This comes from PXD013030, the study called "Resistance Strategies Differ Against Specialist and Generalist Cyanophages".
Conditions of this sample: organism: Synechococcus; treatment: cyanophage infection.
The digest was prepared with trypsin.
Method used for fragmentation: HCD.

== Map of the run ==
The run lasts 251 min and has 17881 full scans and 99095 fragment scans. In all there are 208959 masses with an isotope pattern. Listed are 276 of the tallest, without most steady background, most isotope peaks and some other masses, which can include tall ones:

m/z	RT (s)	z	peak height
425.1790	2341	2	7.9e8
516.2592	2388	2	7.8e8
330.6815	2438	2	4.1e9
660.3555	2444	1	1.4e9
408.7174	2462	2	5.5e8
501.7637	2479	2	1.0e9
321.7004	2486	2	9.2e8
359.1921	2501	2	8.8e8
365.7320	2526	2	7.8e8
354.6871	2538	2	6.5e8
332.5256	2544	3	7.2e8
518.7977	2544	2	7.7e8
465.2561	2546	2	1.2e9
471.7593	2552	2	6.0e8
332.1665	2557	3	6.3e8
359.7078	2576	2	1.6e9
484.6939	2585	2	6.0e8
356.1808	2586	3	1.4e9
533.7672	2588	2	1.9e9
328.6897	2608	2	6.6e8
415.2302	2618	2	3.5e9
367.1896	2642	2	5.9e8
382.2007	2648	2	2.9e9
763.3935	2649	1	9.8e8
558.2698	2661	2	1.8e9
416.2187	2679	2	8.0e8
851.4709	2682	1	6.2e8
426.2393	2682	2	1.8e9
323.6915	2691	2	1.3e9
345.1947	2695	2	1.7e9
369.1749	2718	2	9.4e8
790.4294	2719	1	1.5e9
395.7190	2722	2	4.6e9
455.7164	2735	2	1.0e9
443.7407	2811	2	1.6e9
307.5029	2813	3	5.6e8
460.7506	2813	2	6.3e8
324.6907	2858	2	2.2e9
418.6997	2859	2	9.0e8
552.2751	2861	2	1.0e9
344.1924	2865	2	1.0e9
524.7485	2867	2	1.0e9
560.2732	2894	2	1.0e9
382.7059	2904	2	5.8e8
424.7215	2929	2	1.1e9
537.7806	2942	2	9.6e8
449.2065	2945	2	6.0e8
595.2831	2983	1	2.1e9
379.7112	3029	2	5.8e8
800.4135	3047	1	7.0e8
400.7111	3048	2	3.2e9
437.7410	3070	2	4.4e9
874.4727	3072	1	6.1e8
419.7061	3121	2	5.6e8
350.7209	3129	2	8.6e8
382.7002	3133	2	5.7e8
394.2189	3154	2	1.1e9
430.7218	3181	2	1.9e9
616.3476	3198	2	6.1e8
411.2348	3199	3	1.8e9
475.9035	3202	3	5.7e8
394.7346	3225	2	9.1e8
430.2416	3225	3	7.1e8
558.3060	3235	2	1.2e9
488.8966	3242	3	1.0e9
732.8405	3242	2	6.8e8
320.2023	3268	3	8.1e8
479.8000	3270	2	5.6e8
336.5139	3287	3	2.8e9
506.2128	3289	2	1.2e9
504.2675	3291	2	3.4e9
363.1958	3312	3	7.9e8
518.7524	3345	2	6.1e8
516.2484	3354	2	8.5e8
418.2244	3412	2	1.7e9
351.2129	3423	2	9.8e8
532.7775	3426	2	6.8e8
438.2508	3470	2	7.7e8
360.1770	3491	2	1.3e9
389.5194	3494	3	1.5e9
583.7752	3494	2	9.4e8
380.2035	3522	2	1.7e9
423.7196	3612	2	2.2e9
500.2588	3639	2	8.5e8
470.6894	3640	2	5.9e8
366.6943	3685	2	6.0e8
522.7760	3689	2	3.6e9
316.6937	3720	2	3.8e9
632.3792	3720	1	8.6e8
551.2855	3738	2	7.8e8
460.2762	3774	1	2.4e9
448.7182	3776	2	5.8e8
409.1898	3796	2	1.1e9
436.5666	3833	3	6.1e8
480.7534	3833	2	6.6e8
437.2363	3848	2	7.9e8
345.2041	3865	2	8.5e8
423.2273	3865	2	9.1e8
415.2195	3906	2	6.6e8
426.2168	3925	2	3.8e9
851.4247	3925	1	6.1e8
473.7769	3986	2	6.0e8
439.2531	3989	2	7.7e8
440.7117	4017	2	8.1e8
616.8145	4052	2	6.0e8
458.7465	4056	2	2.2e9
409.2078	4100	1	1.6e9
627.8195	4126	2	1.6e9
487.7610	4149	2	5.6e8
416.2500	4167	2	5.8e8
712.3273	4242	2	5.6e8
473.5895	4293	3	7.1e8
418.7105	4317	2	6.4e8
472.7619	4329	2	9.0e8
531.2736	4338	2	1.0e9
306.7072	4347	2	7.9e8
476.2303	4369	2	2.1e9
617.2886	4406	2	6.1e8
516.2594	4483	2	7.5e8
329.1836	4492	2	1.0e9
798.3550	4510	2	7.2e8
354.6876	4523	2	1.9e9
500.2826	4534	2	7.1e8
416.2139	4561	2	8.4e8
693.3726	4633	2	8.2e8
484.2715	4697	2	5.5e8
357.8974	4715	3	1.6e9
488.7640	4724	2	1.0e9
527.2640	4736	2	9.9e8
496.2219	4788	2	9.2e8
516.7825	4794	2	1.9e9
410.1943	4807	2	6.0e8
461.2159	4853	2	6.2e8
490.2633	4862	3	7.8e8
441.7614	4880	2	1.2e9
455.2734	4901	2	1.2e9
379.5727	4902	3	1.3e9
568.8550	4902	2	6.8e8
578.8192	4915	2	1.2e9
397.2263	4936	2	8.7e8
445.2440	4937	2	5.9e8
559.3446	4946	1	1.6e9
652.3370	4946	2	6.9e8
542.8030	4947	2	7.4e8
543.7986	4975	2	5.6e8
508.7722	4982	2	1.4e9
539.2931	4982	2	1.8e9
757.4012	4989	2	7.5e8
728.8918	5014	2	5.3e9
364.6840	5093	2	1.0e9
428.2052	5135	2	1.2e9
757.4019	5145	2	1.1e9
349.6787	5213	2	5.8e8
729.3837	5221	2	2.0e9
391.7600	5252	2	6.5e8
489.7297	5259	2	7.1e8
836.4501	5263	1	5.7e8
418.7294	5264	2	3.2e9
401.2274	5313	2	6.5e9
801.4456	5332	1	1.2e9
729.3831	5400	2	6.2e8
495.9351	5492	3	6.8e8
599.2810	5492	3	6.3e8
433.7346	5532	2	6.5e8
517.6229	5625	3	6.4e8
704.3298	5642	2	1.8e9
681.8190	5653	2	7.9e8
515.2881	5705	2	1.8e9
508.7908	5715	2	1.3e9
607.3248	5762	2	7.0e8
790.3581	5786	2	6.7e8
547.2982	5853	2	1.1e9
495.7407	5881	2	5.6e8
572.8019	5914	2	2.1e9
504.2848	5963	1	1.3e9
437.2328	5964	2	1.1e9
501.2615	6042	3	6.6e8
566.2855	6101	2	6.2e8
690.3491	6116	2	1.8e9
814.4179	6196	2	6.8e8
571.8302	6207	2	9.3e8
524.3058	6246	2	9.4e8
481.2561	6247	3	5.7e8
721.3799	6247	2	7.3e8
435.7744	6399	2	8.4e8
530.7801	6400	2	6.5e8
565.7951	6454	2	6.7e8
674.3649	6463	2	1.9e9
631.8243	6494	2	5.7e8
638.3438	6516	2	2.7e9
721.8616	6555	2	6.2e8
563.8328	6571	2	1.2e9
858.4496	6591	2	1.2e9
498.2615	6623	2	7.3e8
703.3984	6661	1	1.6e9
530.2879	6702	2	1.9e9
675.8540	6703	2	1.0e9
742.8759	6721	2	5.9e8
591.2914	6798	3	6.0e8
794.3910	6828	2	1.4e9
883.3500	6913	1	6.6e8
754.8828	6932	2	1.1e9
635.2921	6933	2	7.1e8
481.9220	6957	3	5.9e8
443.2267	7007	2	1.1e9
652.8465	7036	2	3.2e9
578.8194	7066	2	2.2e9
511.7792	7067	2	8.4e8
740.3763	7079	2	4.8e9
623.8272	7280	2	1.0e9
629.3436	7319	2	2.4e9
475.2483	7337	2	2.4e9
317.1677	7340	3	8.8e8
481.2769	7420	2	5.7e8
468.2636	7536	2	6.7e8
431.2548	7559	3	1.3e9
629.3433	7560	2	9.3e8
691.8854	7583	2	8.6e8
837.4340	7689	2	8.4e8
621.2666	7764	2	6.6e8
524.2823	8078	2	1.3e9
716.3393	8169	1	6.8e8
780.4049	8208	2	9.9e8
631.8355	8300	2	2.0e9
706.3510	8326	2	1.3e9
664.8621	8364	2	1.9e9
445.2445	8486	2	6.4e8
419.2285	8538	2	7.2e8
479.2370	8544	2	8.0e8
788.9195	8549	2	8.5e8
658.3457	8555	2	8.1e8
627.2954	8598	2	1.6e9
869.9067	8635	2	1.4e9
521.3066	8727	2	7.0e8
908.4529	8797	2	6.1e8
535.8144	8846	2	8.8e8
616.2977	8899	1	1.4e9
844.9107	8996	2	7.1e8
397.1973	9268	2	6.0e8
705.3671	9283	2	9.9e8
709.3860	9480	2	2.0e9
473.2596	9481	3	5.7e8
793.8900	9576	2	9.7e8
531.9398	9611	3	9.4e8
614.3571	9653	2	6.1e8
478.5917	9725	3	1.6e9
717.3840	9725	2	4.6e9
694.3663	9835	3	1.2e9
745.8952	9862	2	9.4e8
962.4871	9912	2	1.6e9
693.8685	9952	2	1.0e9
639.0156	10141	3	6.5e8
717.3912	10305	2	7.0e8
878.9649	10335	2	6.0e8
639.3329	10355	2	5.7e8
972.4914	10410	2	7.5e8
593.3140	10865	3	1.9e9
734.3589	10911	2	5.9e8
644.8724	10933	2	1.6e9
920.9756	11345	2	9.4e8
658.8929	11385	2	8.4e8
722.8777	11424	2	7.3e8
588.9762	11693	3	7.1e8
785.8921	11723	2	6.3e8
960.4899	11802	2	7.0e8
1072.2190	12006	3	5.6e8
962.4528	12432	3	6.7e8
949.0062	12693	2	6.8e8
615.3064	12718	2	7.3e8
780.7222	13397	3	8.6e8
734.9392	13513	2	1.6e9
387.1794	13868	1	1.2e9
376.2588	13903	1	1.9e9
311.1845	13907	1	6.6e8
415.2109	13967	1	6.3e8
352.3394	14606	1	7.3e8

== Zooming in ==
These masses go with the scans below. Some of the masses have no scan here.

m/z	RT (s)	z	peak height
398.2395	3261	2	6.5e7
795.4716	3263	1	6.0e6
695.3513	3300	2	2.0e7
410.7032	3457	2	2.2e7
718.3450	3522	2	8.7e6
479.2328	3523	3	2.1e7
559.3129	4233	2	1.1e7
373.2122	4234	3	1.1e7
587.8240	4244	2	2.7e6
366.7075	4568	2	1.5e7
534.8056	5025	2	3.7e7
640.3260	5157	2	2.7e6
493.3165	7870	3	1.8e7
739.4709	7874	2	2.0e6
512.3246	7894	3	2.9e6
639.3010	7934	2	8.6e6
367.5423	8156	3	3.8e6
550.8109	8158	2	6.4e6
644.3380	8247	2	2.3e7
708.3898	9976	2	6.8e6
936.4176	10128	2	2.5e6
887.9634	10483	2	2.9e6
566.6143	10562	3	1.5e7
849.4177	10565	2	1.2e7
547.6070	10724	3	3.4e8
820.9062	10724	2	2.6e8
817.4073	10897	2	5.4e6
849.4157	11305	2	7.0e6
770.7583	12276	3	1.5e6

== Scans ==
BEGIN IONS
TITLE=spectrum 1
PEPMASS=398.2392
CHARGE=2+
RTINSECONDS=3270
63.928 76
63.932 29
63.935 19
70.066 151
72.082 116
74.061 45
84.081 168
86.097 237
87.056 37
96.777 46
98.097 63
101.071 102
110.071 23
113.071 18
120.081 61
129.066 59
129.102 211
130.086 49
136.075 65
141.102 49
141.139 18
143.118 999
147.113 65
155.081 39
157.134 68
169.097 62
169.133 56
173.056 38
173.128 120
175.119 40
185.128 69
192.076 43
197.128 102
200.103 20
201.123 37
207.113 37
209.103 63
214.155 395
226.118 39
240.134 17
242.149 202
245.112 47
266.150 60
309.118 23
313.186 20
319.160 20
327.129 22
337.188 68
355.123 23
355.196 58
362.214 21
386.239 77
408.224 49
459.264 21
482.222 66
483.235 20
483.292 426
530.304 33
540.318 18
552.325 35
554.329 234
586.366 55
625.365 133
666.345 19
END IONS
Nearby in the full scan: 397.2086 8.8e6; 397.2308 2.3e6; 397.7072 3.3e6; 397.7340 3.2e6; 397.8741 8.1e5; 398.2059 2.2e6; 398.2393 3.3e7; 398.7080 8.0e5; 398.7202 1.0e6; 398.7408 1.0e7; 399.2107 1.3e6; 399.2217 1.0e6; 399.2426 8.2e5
Annotated peaks: y1 +K 147.113; y4 +PAA 386.239; y5 +P 483.292; y6 +A 554.329; y7 +A 625.365; b2 +[+57.0215]-LA 242.149; b3 +A 313.186; y1-H2O 129.102; y1-NH3 130.086; y2-NH3 201.123; a1 143.118; a2 214.155; int(AP-CO) 141.102; int(AP) 169.097; int(AAP) 240.134; int(APP) 266.150; int(AAPP) 337.188; Imm-P 70.066; Imm-K-NH3 84.081; Imm-L/I 86.097
Peptide: [+57.0215]-LAAPPAAK [fairly high, 85%] or none of these [very low, 15%]

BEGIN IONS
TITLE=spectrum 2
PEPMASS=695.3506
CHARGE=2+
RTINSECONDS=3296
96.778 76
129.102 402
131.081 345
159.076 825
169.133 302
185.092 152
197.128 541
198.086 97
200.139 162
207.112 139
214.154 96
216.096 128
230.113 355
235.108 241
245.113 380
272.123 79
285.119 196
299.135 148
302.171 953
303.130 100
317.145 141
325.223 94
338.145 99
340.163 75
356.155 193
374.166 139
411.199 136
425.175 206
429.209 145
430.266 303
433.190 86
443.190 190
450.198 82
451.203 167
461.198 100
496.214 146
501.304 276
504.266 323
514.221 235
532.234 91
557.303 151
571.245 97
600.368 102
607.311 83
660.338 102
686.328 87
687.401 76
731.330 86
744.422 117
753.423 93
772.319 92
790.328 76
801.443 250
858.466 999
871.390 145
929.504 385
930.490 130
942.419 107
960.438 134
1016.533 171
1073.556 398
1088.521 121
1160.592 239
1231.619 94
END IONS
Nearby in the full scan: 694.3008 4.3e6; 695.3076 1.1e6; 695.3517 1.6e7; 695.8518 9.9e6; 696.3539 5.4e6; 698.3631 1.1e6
Annotated peaks: y3 +PVS 302.171; y4 +K 430.266; y5 +A 501.304; y6 +V 600.368; y7 +S 687.401; y8 +G 744.422; y9 +G 801.443; y10 +G 858.466; y11 +A 929.504; y12 +S 1016.533; y13 +G 1073.556; y14 +S 1160.592; y15 +A 1231.619; b2 +SA 159.076; b3 +A 230.113; b4 +S 317.145; b5 +G 374.166; b6 +S 461.198; b7 +A 532.234; b11 790.328; b13 +VA 960.438; b14 +K 1088.521; y15-H2O 2+ 607.311; b4-H2O 299.135; b5-H2O 356.155; b6-H2O 443.190; b7-H2O 514.221; b8-H2O 571.245; b11-H2O 772.319; b12-H2O 871.390; b13-H2O 942.419; a2 131.081; int(PV-CO) 169.133; int(PV) 197.128; int(ASG-H2O) 198.086; int(AK) 200.139; int(ASG) 216.096; int(ASGS) 303.130; int(KPV) 325.223
Peptide: SAASGSAGGGSVAKPVS [high, 99%]

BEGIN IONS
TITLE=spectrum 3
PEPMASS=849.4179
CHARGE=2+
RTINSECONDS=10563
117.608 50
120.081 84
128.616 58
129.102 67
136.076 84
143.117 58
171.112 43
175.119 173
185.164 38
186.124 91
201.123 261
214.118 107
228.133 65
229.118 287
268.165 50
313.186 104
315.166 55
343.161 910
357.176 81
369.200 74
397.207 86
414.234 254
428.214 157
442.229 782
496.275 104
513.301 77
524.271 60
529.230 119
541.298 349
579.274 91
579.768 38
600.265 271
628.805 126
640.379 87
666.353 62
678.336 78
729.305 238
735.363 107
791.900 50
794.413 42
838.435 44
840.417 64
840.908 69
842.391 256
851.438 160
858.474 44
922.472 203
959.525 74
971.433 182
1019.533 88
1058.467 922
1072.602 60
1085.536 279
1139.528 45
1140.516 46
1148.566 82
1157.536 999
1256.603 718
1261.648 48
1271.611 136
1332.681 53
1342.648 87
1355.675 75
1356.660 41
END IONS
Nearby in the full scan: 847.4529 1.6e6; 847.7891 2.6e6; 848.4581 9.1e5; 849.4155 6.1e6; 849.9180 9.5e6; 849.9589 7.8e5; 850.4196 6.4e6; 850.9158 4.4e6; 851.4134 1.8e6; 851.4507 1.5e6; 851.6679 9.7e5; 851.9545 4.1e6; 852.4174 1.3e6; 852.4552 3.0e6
Annotated peaks: y1 +R 175.119; y2 +H[+57.0215] 369.200; y3 +C[+57.0215] 529.230; y4 +A 600.265; y5 +E 729.305; y6 +L 842.391; y7 +E 971.433; y8 +S 1058.467; y9 +V 1157.536; y9 2+ 579.274; y10 +V 1256.603; y10 2+ 628.805; y11 +V 1355.675; y11 2+ 678.336; y12 2+ +N 735.363; y13 2+ +L 791.900; b2 +DL 229.118; b3 +N 343.161; b4 +V 442.229; b5 +V 541.298; y9-H2O 1139.528; y9-NH3 1140.516; b5-NH3 524.271; b8-H2O 838.435; a2 201.123; a3 315.166; a4 414.234; a5 513.301; parent-H2O 2+ 840.417; parent-NH3 2+ 840.908; int(NV-CO) 186.124; int(NV) 214.118; int(LN) 228.133; int(NVV) 313.186
Peptide: DLNVVVSELEAC[+57.0215]H[+57.0215]R [fairly high, 90%]

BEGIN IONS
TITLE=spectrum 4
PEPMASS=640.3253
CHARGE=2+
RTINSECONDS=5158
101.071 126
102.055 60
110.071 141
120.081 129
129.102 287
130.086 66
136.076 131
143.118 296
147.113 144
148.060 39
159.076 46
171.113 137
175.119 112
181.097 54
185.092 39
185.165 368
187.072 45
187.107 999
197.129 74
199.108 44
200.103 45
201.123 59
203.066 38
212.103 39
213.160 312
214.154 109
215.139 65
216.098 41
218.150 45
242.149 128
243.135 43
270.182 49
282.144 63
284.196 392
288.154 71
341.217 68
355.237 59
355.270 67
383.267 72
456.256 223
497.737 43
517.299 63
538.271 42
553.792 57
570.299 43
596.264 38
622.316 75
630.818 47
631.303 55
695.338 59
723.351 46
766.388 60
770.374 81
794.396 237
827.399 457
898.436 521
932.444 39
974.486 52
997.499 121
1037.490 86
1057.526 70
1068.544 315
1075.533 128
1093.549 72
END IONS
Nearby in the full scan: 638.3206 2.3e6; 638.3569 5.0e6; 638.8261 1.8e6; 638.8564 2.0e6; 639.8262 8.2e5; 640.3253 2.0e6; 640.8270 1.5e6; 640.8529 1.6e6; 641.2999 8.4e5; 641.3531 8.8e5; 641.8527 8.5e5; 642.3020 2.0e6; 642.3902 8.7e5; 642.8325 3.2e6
Annotated peaks: y2 +PA 187.107; y3 +T 288.154; b7 794.396; b10 +PTT 1093.549; b9-H2O 974.486; b10-H2O 1075.533; b10-H2O 2+ 538.271; Imm-H 110.071
Peptide: VVLHC[+57.0215]NAPTTPA [medium, 75%] or none of these [very low, 25%]

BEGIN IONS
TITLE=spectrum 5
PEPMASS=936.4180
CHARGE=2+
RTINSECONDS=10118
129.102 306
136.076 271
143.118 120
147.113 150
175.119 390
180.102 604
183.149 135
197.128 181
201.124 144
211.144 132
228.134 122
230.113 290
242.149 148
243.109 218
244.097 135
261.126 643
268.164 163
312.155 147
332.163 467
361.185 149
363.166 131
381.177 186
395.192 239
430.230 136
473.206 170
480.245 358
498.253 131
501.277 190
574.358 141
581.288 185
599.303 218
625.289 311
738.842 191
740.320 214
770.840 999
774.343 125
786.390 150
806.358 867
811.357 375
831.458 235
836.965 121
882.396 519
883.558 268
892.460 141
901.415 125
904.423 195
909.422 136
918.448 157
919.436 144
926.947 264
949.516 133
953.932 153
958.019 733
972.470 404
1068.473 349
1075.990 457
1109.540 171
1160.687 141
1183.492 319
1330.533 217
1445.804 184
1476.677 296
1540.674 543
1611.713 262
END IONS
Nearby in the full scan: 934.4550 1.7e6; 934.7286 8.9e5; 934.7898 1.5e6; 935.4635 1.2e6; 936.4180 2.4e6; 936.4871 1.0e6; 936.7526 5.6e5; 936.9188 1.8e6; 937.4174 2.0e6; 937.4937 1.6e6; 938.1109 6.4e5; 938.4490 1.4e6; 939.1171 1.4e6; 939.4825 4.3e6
Annotated peaks: y1 +R 175.119; y3 +GE 361.185; y5 +TY 625.289; y6 +D 740.320; y7 +A 811.357; y8 +A 882.396; y9 +W 1068.473; y10 +D 1183.492; y11 +M[+15.9949] 1330.533; y13 +PL 1540.674; y13 2+ 770.840; y14 +A 1611.713; y14 2+ 806.358; b2 +LM[+15.9949] 261.126; b3 +A 332.163; y13-CH4SO 1476.677; y13-CH4SO 2+ 738.842; b2-CH4SO 197.128; b3-CH4SO 268.164; parent-CH4SO 2+ 904.423; int(PL-CO) 183.149; int(PL) 211.144; int(PLM[+15.9949]D) 473.206; Imm-Y 136.076
Peptide: LM[+15.9949]APLM[+15.9949]DWAADTYGER [high, 99%]

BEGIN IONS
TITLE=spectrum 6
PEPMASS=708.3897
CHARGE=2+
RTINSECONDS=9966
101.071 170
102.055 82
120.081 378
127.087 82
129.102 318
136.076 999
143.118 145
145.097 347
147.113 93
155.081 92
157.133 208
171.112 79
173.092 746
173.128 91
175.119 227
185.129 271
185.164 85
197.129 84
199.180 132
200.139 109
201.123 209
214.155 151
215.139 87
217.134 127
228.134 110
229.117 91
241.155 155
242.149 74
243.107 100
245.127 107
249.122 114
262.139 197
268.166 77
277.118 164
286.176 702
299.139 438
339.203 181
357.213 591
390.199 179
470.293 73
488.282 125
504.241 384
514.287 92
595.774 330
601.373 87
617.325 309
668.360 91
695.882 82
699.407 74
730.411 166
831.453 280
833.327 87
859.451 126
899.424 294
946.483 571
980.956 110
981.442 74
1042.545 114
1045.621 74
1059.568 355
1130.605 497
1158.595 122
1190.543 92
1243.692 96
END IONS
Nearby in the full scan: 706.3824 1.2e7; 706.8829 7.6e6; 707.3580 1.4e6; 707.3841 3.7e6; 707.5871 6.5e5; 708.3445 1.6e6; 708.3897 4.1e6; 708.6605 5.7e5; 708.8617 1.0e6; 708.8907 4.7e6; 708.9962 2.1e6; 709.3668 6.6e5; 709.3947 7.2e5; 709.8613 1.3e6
Annotated peaks: y2 +KD 262.139; y3 +Q 390.199; y4 +N 504.241; y5 +L 617.325; y6 +I 730.411; y7 +T 831.453; y8 +D 946.483; y9 +I 1059.568; y10 +A 1130.605; y11 +I 1243.692; b2 +TA 173.092; b3 +I 286.176; b4 +A 357.213; b5 +I 470.293; y9-NH3 1042.545; b2-H2O 155.081; b3-H2O 268.166; b4-H2O 339.203; b7-H2O 668.360; a2 145.097; int(AI-CO) 157.133; int(AI) 185.129; int(TI-H2O) 197.129; int(LN-CO) 200.139; int(ID-CO) 201.123; int(TI) 215.139; int(LN) 228.134; int(ID) 229.117; int(NQ) 243.107; Imm-Q 101.071
Peptide: TAIAIDTILNQKD [high, 99%]

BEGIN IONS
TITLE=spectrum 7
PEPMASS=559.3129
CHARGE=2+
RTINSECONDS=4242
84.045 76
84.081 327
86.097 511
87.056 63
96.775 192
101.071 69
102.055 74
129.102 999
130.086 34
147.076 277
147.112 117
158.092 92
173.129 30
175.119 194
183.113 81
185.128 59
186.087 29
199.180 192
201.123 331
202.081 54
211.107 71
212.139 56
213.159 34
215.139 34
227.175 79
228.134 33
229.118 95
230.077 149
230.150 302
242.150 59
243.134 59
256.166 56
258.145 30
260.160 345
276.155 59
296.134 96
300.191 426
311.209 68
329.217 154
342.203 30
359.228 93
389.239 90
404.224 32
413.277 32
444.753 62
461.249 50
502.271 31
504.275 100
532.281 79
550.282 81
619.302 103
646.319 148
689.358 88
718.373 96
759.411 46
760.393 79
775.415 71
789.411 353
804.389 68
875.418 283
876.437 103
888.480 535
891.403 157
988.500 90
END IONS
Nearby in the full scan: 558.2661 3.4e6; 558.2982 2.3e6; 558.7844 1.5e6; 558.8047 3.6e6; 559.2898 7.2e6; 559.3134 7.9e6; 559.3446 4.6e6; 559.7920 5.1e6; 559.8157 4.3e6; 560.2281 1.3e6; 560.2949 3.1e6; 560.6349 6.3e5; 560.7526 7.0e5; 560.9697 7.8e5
Annotated peaks: y1 +R 175.119; y4 +SIE 504.275; y5 +D 619.302; y6 +V 718.373; y7 +A 789.411; y8 +V 888.480; b2 +TK 230.150; b3 +V 329.217; y1-NH3 158.092; b2-H2O 212.139; b3-H2O 311.209; Imm-E-H2O 84.045; Imm-K-NH3 84.081; Imm-L/I 86.097; Imm-E 102.055
Peptide: TKVAVDSIER [high, 99%]

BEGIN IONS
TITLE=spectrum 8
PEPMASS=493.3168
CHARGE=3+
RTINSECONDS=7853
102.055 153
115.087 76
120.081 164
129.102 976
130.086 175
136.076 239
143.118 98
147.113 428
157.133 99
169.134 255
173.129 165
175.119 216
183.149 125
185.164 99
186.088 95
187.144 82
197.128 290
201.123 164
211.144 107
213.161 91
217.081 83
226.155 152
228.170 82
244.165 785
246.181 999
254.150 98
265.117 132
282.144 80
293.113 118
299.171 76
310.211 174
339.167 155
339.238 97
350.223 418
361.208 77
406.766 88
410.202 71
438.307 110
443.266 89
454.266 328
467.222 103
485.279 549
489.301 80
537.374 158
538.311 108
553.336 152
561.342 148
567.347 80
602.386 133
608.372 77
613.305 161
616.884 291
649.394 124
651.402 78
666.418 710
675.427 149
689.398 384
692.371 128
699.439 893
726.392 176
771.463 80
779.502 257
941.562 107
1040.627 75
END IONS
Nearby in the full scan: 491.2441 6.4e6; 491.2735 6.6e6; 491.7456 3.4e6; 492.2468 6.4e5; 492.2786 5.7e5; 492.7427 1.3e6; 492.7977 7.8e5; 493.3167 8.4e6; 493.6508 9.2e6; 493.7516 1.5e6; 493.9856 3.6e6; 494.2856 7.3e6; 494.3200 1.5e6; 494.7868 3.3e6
Annotated peaks: y1 +K 147.113; y2 +V 246.181; y3 +D 361.208; y4 +K 489.301; y5 +L 602.386; y6 +P 699.439; y6 2+ 350.223; y7 2+ +I 406.766; y8 +E 941.562; y9 +V 1040.627; y12 2+ +PVL 675.427; b2 +KP 226.155; b4 +VL 438.307; b5 +V 537.374; b6 +E 666.418; b7 +I 779.502; b11 2+ 616.884; y1-H2O 129.102; y1-NH3 130.086; y2-H2O 228.170; b4-NH3 2+ 211.144; b6-NH3 649.394; b11-NH3 2+ 608.372; int(PV-CO) 169.134; int(VL-CO) 185.164; int(PV) 197.128; int(VL) 213.161; int(PVL) 310.211; int(PLK) 339.238; int(PLKD) 454.266; int(PLKDV) 553.336; int(PVLVEI) 651.402; Imm-E 102.055
Peptide: KPVLVEIPLKDVK [high, 99%]

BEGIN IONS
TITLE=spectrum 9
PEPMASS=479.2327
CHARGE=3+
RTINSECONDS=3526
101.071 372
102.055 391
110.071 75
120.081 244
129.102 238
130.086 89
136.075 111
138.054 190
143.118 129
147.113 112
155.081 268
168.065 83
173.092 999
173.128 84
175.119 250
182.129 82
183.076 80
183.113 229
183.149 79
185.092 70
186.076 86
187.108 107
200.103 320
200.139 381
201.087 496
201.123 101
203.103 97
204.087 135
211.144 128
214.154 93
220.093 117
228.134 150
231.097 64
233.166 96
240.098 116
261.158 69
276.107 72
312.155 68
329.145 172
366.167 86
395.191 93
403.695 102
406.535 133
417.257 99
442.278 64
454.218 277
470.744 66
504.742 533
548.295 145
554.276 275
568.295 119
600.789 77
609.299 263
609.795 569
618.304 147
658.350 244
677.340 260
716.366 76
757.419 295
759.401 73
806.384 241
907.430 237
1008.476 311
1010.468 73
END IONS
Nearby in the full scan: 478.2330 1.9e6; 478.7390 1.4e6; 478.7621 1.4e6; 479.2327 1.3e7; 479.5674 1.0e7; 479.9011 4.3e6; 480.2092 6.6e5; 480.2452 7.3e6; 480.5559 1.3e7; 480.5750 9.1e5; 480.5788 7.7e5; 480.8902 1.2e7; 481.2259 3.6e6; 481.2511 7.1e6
Annotated peaks: y1 +R 175.119; y3 +NK 417.257; y4 +M 548.295; y5 +E 677.340; y6 +E 806.384; y6 2+ 403.695; y7 +T 907.430; y7 2+ 454.218; y8 +T 1008.476; y8 2+ 504.742; y9 2+ +V 554.276; y10 2+ +Q 618.304; b2 +AE 201.087; b3 +Q 329.145; y10-H2O 2+ 609.299; y10-NH3 2+ 609.795; b2-H2O 183.076; a2 173.092; int(VT-CO) 173.128; int(VT-H2O) 183.113; int(TT-H2O) 185.092; int(QV-CO) 200.139; int(VT) 201.123; int(TT) 203.103; int(QV) 228.134; int(TE) 231.097; Imm-Q 101.071; Imm-E 102.055
Peptide: AEQVTTEEMNKR [high, 99%]

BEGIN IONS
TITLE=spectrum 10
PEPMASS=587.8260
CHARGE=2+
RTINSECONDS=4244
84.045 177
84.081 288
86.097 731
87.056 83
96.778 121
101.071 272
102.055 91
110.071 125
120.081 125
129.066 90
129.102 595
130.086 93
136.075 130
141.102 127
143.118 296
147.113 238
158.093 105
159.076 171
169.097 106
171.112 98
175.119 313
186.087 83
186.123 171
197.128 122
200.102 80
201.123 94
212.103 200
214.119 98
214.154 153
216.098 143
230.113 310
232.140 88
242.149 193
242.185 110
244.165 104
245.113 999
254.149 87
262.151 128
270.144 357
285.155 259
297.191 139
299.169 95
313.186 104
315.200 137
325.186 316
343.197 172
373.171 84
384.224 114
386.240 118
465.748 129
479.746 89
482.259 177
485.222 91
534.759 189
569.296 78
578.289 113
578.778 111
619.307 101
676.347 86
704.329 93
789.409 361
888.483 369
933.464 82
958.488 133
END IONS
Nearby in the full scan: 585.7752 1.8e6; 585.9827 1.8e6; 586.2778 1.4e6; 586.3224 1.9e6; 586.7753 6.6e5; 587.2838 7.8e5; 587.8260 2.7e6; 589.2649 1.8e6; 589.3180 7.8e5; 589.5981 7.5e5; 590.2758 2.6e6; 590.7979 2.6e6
Compared with scan 7, the neutral mass is about 57.03 Da heavier. Shared peaks include scan 7's y1, y5, y7 and y8. Moved by the same mass: scan 7's b3 to 386.240.
Annotated peaks: y1 +R 175.119; y5 619.307; y7 +AV 789.409; y8 +V 888.483; b1 +[+57.0215]-T 159.076; b3 +KV 386.240; y1-NH3 158.093; b2-NH3 270.144; int(AVDS) 373.171; Imm-E-H2O 84.045; Imm-K-NH3 84.081; Imm-L/I 86.097; Imm-E 102.055
Peptide: [+57.0215]-TKVAVDSIER [low, 55%] or TK[+57.0215]VAVDSIER [very low, 30%] or none of these [very low, 15%]

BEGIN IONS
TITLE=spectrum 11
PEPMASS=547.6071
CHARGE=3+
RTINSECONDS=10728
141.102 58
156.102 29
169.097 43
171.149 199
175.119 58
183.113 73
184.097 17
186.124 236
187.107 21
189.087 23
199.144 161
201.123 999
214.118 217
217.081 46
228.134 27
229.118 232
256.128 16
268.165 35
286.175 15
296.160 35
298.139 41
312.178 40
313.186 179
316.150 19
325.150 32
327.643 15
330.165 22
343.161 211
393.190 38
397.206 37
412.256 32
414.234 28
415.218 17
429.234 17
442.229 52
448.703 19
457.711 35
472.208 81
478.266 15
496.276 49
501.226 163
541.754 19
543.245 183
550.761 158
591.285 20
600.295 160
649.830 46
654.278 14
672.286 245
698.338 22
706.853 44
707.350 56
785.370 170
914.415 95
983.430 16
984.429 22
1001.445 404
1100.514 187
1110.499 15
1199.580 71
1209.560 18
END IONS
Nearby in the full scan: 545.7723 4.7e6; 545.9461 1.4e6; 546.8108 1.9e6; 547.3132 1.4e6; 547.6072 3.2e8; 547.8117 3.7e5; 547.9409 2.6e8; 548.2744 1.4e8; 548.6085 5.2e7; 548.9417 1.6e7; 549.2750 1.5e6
Compared with scan 3, this peptide measures about 57.02 Da lighter. The peaks in common include scan 3's b2, b3, b4 and y1. Shifted by that mass: scan 3's y2 to 312.178, y3 to 472.208, y4 to 543.245, y5 to 672.286, y6 to 785.370.
Annotated peaks: y1 +R 175.119; y2 +H 312.178; y3 +C[+57.0215] 472.208; y4 +A 543.245; y5 +E 672.286; y6 +L 785.370; y6 2+ 393.190; y7 +E 914.415; y7 2+ 457.711; y8 +S 1001.445; y8 2+ 501.226; y9 +V 1100.514; y9 2+ 550.761; y10 +V 1199.580; y10 2+ 600.295; y11 2+ +V 649.830; y12 2+ +N 706.853; b2 +DL 229.118; b3 +N 343.161; b4 +V 442.229; y5-H2O 654.278; y5-H2O 2+ 327.643; y7-H2O 2+ 448.703; y8-H2O 983.430; y9-H2O 2+ 541.754; y10-H2O 2+ 591.285; y12-NH3 2+ 698.338; b3-H2O 325.150; a2 201.123; a4 414.234; int(VS-H2O) 169.097; int(VV-CO) 171.149; int(NV-CO) 186.124; int(VS) 187.107; int(SE-CO) 189.087; int(VV) 199.144; int(NV) 214.118; int(SE) 217.081; int(LN) 228.134; int(VVS-H2O) 268.165; int(VVS) 286.175; int(VSE-H2O) 298.139; int(NVV) 313.186; int(VSE) 316.150; int(SEL) 330.165; int(NVVV) 412.256; int(VVSE) 415.218; int(VSEL) 429.234; y12 2+ 13C 707.350
Peptide: DLNVVVSELEAC[+57.0215]HR [high, 99%]

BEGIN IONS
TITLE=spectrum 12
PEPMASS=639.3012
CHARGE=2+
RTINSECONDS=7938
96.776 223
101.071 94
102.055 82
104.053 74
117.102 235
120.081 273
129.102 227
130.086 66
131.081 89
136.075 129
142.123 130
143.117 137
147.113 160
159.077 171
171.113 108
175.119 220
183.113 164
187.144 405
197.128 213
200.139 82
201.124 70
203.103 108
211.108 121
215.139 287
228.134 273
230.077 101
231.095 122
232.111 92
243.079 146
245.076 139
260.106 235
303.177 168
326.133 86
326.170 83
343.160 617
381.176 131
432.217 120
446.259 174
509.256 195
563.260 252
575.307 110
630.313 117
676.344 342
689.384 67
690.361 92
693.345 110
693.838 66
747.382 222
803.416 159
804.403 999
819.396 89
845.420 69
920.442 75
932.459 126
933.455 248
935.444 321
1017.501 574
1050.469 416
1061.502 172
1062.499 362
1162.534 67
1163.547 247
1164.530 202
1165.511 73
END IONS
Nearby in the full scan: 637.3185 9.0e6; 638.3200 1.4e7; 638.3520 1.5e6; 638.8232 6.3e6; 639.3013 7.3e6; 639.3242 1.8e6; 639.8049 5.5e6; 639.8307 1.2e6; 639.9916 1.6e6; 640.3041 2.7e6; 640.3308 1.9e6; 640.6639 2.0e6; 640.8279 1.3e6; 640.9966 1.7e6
Annotated peaks: y1 +R 175.119; y2 +Q 303.177; y3 +E 432.217; y4 +M 563.260; y5 +L 676.344; y6 +A 747.382; y7 +G 804.403; y8 +M 935.444; y9 +D 1050.469; b2 +LN 228.134; b3 +D 343.160; b2-NH3 211.108; b3-NH3 326.133; a2 200.139; int(MGA) 260.106; Imm-Q 101.071; Imm-E 102.055; Imm-M 104.053
Peptide: LNDMGALMEQR [high, 99%]
Further peaks fit a co-eluting peptide: ITEEDIEGLEK, 2+, precursor 638.32. Ions: y1 147.113; b2 215.139; y4 446.259; y7 803.416; y8 932.459; y9 1061.502

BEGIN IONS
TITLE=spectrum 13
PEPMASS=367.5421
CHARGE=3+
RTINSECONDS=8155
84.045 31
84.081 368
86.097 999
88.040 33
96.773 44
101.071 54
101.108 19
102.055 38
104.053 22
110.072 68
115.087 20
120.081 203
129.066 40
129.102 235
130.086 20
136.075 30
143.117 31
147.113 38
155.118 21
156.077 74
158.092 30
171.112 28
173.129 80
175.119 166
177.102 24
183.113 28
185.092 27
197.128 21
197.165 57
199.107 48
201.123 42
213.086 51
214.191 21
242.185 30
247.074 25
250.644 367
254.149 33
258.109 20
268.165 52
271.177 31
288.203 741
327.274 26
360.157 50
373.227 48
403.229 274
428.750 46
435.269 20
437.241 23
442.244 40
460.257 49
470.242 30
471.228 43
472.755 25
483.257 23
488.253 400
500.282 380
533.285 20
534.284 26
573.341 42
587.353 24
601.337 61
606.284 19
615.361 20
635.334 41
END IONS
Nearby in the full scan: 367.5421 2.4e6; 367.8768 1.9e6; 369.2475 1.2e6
Annotated peaks: y1 +R 175.119; y2 +L 288.203; y3 +D 403.229; y4 +P 500.282; y4 2+ 250.644; b2 +KI 242.185; b3 +M 373.227; b4 +D 488.253; b5 +L 601.337; y1-NH3 158.092; y2-NH3 271.177; y4-NH3 483.257; b4-H2O 470.242; b4-NH3 471.228; a1 101.108; a2 214.191; a4 460.257; a5 573.341; int(PD-CO) 185.092; int(PD) 213.086; int(MD) 247.074; int(IMD) 360.157; Imm-K-NH3 84.081; Imm-L/I 86.097; Imm-D 88.040; Imm-M 104.053
Peptide: KIMDLPDLR [high, 99%]

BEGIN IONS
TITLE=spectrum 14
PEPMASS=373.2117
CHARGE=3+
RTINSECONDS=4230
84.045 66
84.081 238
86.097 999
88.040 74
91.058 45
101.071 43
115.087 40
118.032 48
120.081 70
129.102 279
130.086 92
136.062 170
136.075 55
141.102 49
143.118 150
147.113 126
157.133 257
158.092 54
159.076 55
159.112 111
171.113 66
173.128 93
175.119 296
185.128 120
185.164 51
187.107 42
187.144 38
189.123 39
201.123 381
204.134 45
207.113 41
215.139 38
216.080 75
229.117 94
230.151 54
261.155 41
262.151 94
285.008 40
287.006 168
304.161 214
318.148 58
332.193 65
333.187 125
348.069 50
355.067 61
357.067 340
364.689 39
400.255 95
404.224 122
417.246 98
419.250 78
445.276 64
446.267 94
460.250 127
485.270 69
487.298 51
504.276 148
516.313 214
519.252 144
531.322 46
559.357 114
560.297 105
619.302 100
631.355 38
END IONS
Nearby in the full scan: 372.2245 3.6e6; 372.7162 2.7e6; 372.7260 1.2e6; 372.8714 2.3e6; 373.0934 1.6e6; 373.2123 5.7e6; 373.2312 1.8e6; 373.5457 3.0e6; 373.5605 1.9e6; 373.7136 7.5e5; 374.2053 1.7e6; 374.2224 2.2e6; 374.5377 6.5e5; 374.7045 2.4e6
Same neutral mass as scan 7, in a different charge state and at about the same time. The peaks in common include scan 7's b2, y1, y4 and y5.
Annotated peaks: y1 +R 175.119; y2 +E 304.161; y3 +I 417.246; y4 +S 504.276; y5 +D 619.302; b2 +TK 230.151; b4 +VA 400.255; y1-NH3 158.092; Imm-E-H2O 84.045; Imm-K-NH3 84.081; Imm-L/I 86.097; Imm-D 88.040
Peptide: TKVAVDSIER [high, 99%]

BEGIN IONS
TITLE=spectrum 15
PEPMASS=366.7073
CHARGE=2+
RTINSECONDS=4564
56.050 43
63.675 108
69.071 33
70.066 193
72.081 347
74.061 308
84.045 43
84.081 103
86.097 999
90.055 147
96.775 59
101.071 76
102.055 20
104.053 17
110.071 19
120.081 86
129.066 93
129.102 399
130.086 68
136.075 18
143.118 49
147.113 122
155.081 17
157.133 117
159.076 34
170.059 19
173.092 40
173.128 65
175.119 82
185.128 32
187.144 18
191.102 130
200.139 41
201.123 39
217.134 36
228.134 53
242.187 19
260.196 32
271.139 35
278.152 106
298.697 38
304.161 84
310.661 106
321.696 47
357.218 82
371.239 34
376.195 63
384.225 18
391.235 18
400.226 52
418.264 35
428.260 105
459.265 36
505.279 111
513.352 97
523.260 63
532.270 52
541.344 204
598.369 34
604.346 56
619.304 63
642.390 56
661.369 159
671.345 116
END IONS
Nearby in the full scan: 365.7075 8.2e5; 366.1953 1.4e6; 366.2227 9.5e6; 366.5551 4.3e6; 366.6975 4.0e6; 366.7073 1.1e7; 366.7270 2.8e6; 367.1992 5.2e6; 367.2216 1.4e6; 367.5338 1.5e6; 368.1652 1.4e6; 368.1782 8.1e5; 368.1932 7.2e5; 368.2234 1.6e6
Annotated peaks: y1 +K 147.113; y2 +M 278.152; y3 +L 391.235; y4 +N 505.279; y5 +V 604.346; y6 +G 661.369; b2 +AG 129.066; b3 +V 228.134; y1-H2O 129.102; y1-NH3 130.086; a2 101.071; a3 200.139; int(GVN) 271.139; int(GVNL) 384.225; Imm-V 72.081; Imm-K-NH3 84.081; Imm-L/I 86.097; Imm-M 104.053
Peptide: AGVNLMK [high, 99%]

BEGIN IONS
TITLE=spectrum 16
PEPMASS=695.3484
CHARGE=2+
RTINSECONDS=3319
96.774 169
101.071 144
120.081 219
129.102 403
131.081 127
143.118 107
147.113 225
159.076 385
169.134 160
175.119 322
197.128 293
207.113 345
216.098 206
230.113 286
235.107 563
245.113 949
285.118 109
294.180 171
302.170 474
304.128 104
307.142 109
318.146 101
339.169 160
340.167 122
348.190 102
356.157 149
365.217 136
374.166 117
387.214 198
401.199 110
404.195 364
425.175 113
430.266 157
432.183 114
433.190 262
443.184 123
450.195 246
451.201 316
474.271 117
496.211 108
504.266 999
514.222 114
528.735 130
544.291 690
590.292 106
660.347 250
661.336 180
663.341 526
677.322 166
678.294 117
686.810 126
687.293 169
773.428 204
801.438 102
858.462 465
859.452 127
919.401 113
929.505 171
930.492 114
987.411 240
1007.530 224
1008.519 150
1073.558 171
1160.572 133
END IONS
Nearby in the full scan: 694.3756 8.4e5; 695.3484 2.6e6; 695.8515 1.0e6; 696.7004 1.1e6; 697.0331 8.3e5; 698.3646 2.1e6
The same precursor as scan 2 and at about the same time. Shared peaks include scan 2's b3, b5, y3, y4, y9, y10, y11 and y13.
Annotated peaks: y3 +PVS 302.170; y4 +K 430.266; y9 801.438; y10 +G 858.462; y11 +A 929.505; y13 +GS 1073.558; b2 +SA 159.076; b3 +A 230.113; b5 +SG 374.166; b5-H2O 356.157; b6-H2O 443.184; b7-H2O 514.222; a2 131.081; int(ASG) 216.098
Peptide: SAASGSAGGGSVAKPVS [high, 99%]

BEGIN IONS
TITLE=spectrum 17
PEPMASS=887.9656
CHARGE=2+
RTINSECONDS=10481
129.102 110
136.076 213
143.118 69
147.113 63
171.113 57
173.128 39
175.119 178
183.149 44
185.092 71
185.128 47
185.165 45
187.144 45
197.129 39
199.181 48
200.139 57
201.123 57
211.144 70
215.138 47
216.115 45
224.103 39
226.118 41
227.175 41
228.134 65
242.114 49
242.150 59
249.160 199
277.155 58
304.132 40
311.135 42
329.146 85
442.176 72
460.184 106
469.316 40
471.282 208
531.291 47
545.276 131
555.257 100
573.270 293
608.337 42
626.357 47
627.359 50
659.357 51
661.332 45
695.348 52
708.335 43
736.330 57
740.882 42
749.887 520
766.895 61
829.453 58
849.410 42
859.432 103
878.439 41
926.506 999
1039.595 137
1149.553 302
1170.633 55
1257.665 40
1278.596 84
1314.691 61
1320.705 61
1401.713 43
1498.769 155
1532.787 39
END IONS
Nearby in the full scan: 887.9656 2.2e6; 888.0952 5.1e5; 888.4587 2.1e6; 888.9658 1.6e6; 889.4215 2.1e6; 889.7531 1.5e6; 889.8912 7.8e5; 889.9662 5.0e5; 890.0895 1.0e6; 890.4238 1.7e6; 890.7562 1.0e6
Annotated peaks: y1 +R 175.119; y4 +IQD 531.291; y7 +GLQ 829.453; y8 +P 926.506; y9 +L 1039.595; y10 +M 1170.633; y11 +S 1257.665; y12 +G 1314.691; y13 +S 1401.713; y14 +P 1498.769; y14 2+ 749.887; b2 +YI 277.155; b7 736.330; b8 +L 849.410; y14-H2O 2+ 740.882; a2 249.160; a7 708.335; int(GL-CO) 143.118; int(GL) 171.113; int(IP-CO) 183.149; int(PS) 185.092; int(IP) 211.144; int(PSG-H2O) 224.103; int(PSG) 242.114; int(LQ) 242.150; int(PSGS) 329.146; int(PSGSM) 460.184; int(PSGSML) 573.270; Imm-Y 136.076
Peptide: YIPSGSMLPGLQIQDR [high, 99%]

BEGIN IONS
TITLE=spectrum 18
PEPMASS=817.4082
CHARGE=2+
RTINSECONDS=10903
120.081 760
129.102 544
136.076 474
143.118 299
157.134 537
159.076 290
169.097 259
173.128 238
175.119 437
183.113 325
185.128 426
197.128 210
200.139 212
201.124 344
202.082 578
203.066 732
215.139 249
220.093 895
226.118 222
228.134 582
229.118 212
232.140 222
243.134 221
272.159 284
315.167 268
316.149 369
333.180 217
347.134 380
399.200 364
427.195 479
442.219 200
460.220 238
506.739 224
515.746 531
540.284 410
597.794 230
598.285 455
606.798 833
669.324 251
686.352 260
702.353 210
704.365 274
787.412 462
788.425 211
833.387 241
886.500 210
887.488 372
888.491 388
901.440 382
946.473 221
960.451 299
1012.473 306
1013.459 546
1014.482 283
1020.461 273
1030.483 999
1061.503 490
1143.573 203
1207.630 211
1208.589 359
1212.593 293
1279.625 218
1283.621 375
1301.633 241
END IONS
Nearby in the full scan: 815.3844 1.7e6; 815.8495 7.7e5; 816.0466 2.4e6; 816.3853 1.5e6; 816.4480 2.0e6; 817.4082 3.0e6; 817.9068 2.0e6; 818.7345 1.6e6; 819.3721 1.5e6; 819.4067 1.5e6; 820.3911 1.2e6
Annotated peaks: y2 +NS 220.093; y3 +I 333.180; b2 +QP 226.118; b6 686.352; b8 +TN 901.440; b9 +E 1030.483; b10 +L 1143.573; b12 +SA 1301.633; y2-H2O 202.082; y2-NH3 203.066; y3-H2O 315.167; y3-NH3 316.149; b4-NH3 427.195; b5-NH3 540.284; b6-NH3 669.324; b9-H2O 1012.473; b9-NH3 1013.459; b11-H2O 1212.593; b12-H2O 1283.621; int(LSA) 272.159; Imm-F 120.081
Peptide: QPAFLETNELSAINS [high, 99%]

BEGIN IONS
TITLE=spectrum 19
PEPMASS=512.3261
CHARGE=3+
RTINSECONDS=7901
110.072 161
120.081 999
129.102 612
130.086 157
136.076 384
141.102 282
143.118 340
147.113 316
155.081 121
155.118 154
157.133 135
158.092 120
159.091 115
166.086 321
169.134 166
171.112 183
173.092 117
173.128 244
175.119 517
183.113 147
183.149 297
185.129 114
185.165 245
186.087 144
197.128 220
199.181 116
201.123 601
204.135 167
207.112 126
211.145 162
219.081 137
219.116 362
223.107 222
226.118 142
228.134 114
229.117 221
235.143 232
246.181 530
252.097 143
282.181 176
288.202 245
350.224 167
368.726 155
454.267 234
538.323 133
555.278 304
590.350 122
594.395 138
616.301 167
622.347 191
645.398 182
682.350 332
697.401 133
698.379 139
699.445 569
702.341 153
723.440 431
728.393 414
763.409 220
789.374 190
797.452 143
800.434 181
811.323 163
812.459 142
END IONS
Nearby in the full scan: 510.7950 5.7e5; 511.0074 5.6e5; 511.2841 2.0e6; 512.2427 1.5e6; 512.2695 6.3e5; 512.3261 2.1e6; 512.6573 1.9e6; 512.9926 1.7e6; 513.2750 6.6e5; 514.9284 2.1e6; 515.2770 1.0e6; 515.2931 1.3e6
Annotated peaks: -
Peptide: unknown

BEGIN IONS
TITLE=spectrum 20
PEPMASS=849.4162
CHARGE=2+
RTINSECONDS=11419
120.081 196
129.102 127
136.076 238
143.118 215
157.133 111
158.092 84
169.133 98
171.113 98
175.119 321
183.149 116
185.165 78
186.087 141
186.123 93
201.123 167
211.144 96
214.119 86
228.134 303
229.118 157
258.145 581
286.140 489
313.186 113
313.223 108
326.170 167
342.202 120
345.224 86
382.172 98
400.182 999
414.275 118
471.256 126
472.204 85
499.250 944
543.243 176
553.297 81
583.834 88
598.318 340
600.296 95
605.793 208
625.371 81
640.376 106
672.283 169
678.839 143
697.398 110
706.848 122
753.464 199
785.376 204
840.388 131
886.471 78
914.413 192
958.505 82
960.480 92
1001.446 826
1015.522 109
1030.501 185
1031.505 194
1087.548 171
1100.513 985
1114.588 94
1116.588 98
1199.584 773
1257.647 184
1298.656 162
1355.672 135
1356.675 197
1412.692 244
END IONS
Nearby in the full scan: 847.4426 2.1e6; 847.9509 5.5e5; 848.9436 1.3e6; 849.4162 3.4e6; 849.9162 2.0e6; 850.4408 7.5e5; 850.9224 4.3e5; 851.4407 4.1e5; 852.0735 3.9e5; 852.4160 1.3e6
Against scan 11, this peptide measures about 57.02 Da heavier. The peaks in common include that scan's y5, y6, y7, y8, y9, y10, y10 2+ and y12 2+. Moved by the same mass: scan 11's b2 to 286.140, b3 to 400.182, b4 to 499.250.
Annotated peaks: y1 +R 175.119; y3 +C[+57.0215]H 472.204; y4 +A 543.243; y5 +E 672.283; y6 +L 785.376; y7 +E 914.413; y8 +S 1001.446; y9 +V 1100.513; y10 +V 1199.584; y10 2+ 600.296; y11 +V 1298.656; y12 +N 1412.692; y12 2+ 706.848; b2 +[+57.0215]-DL 286.140; b3 +N 400.182; b4 +V 499.250; b5 +V 598.318; y1-NH3 158.092; b3-H2O 382.172; a2 258.145; a4 471.256; int(NV-CO) 186.123; int(NV) 214.119; int(LN) 228.134; int(NVV) 313.186
Peptide: [+57.0215]-DLNVVVSELEAC[+57.0215]HR [medium, 65%] or D[+57.0215]LNVVVSELEAC[+57.0215]HR [very low, 10%] or none of these [very low, 25%]

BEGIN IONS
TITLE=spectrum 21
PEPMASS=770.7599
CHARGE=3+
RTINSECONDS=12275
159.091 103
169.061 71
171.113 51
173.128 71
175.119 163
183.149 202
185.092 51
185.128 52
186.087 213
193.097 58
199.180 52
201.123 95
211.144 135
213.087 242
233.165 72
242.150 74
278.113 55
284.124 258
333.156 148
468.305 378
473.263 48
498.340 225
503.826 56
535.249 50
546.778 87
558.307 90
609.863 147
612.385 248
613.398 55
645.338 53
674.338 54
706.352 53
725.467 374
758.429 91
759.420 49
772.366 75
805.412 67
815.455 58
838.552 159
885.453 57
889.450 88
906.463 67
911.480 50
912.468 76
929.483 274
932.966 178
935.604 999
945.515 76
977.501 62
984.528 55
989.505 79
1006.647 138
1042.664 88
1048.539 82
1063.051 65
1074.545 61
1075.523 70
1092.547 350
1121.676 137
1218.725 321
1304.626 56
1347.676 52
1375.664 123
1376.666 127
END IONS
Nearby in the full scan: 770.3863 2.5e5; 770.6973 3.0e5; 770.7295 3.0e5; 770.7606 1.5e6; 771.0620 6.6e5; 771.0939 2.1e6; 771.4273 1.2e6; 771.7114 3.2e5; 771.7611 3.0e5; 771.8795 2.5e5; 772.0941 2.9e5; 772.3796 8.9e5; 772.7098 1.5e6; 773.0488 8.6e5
Annotated peaks: y1 +R 175.119; y4 +PLI 498.340; y5 +N 612.385; y6 +L 725.467; y7 +I 838.552; y8 +P 935.604; y8 2+ 468.305; y9 +A 1006.647; y9 2+ 503.826; y10 +D 1121.676; y11 +P 1218.725; y11 2+ 609.863; b5 558.307; b6 +S 645.338; b7 +L 758.429; b9 +GN 929.483; b10 +Y 1092.547; b10 2+ 546.778; b12 +PD 1304.626; b13 +A 1375.664; b9-H2O 911.480; b9-NH3 912.468; b10-H2O 1074.545; b10-NH3 1075.523; a13 1347.676; int(LG) 171.113; int(SL-CO) 173.128; int(PI-CO) 183.149; int(PD-CO) 185.092; int(SL) 201.123; int(PI) 211.144; int(PD) 213.087; int(NY) 278.113; int(PDA) 284.124; Imm-W 159.091; b13 13C 1376.666
Peptide: KATAWSLGNYPDAPILNPLIR [high, 99%]

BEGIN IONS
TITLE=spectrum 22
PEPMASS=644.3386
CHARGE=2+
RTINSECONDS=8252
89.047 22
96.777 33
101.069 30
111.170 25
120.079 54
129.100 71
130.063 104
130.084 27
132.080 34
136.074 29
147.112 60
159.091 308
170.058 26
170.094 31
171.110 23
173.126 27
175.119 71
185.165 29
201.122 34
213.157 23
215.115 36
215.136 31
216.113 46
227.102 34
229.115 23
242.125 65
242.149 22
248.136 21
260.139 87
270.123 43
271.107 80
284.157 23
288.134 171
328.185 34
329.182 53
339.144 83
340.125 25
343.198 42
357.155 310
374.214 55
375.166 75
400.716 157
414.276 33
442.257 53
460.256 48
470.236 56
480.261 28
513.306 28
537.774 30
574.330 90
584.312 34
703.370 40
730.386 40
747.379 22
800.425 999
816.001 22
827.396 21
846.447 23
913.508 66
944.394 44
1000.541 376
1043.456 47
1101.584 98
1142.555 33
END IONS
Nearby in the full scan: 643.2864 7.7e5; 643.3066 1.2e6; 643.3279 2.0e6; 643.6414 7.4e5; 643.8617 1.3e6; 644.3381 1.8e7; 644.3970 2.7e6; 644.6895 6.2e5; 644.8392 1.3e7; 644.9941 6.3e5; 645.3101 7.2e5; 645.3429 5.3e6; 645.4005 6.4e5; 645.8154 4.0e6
Annotated peaks: y1 +R 175.119; y3 +AQ 374.214; y5 +SI 574.330; y6 +E 703.370; y7 +P 800.425; y7 2+ 400.716; y8 +L 913.508; y9 +S 1000.541; y10 +T 1101.584; b2 +WT 288.134; b3 +S 375.166; b2-H2O 270.123; b3-H2O 357.155; b4-H2O 470.236; a2 260.139; int(SL) 201.122; int(PE) 227.102; Imm-Q 101.069; Imm-W 159.091
Peptide: WTSLPESIAQR [high, 99%]

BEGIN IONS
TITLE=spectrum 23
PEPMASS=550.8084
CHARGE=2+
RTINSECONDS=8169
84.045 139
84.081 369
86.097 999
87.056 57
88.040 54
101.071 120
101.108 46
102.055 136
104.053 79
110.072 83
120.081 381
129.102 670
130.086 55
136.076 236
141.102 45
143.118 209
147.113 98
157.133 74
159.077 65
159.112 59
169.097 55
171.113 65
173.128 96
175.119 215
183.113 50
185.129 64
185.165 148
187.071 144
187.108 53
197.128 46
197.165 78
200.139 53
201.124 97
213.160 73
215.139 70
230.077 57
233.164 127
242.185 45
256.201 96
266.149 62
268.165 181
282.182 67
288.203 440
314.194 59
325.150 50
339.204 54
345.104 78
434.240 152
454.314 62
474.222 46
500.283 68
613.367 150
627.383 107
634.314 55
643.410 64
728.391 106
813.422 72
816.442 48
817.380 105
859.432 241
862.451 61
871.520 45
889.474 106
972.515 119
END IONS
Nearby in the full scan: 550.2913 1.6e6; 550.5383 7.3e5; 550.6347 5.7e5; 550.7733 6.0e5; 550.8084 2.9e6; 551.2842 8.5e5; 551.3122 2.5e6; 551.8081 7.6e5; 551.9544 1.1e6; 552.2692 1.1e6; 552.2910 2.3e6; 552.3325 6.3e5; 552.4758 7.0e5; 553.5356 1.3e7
Same neutral mass as scan 13, at another charge and at about the same time. Shared peaks include that scan's b2, y1, y2 and y4.
Annotated peaks: y1 +R 175.119; y2 +L 288.203; y4 +PD 500.283; y5 +L 613.367; y6 +D 728.391; y7 +M 859.432; y8 +I 972.515; b2 +KI 242.185; b7 813.422; a1 101.108; Imm-K-NH3 84.081; Imm-L/I 86.097; Imm-D 88.040; Imm-M 104.053
Peptide: KIMDLPDLR [high, 99%]

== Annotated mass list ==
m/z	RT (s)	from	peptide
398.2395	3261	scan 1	[+57.0215]-LAAPPAAK
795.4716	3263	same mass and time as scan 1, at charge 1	[+57.0215]-LAAPPAAK
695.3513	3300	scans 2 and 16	SAASGSAGGGSVAKPVS
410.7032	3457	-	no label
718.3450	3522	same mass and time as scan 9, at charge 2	AEQVTTEEMNKR
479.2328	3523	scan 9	AEQVTTEEMNKR
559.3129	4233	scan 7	TKVAVDSIER
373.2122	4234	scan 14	TKVAVDSIER
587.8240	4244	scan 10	[+57.0215]-TKVAVDSIER (site uncertain)
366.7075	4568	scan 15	AGVNLMK
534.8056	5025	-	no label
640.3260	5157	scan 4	VVLHC[+57.0215]NAPTTPA (uncertain)
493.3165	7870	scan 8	KPVLVEIPLKDVK
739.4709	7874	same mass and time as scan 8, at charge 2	KPVLVEIPLKDVK
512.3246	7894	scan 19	no label
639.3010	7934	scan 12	LNDMGALMEQR
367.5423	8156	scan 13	KIMDLPDLR
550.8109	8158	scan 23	KIMDLPDLR
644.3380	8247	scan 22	WTSLPESIAQR
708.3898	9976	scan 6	TAIAIDTILNQKD
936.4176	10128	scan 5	LM[+15.9949]APLM[+15.9949]DWAADTYGER
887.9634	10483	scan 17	YIPSGSMLPGLQIQDR
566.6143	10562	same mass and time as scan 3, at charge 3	DLNVVVSELEAC[+57.0215]H[+57.0215]R
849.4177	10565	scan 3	DLNVVVSELEAC[+57.0215]H[+57.0215]R
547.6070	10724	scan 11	DLNVVVSELEAC[+57.0215]HR
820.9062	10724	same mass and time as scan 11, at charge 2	DLNVVVSELEAC[+57.0215]HR
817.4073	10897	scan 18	QPAFLETNELSAINS
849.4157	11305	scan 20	[+57.0215]-DLNVVVSELEAC[+57.0215]HR (uncertain)
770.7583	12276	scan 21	KATAWSLGNYPDAPILNPLIR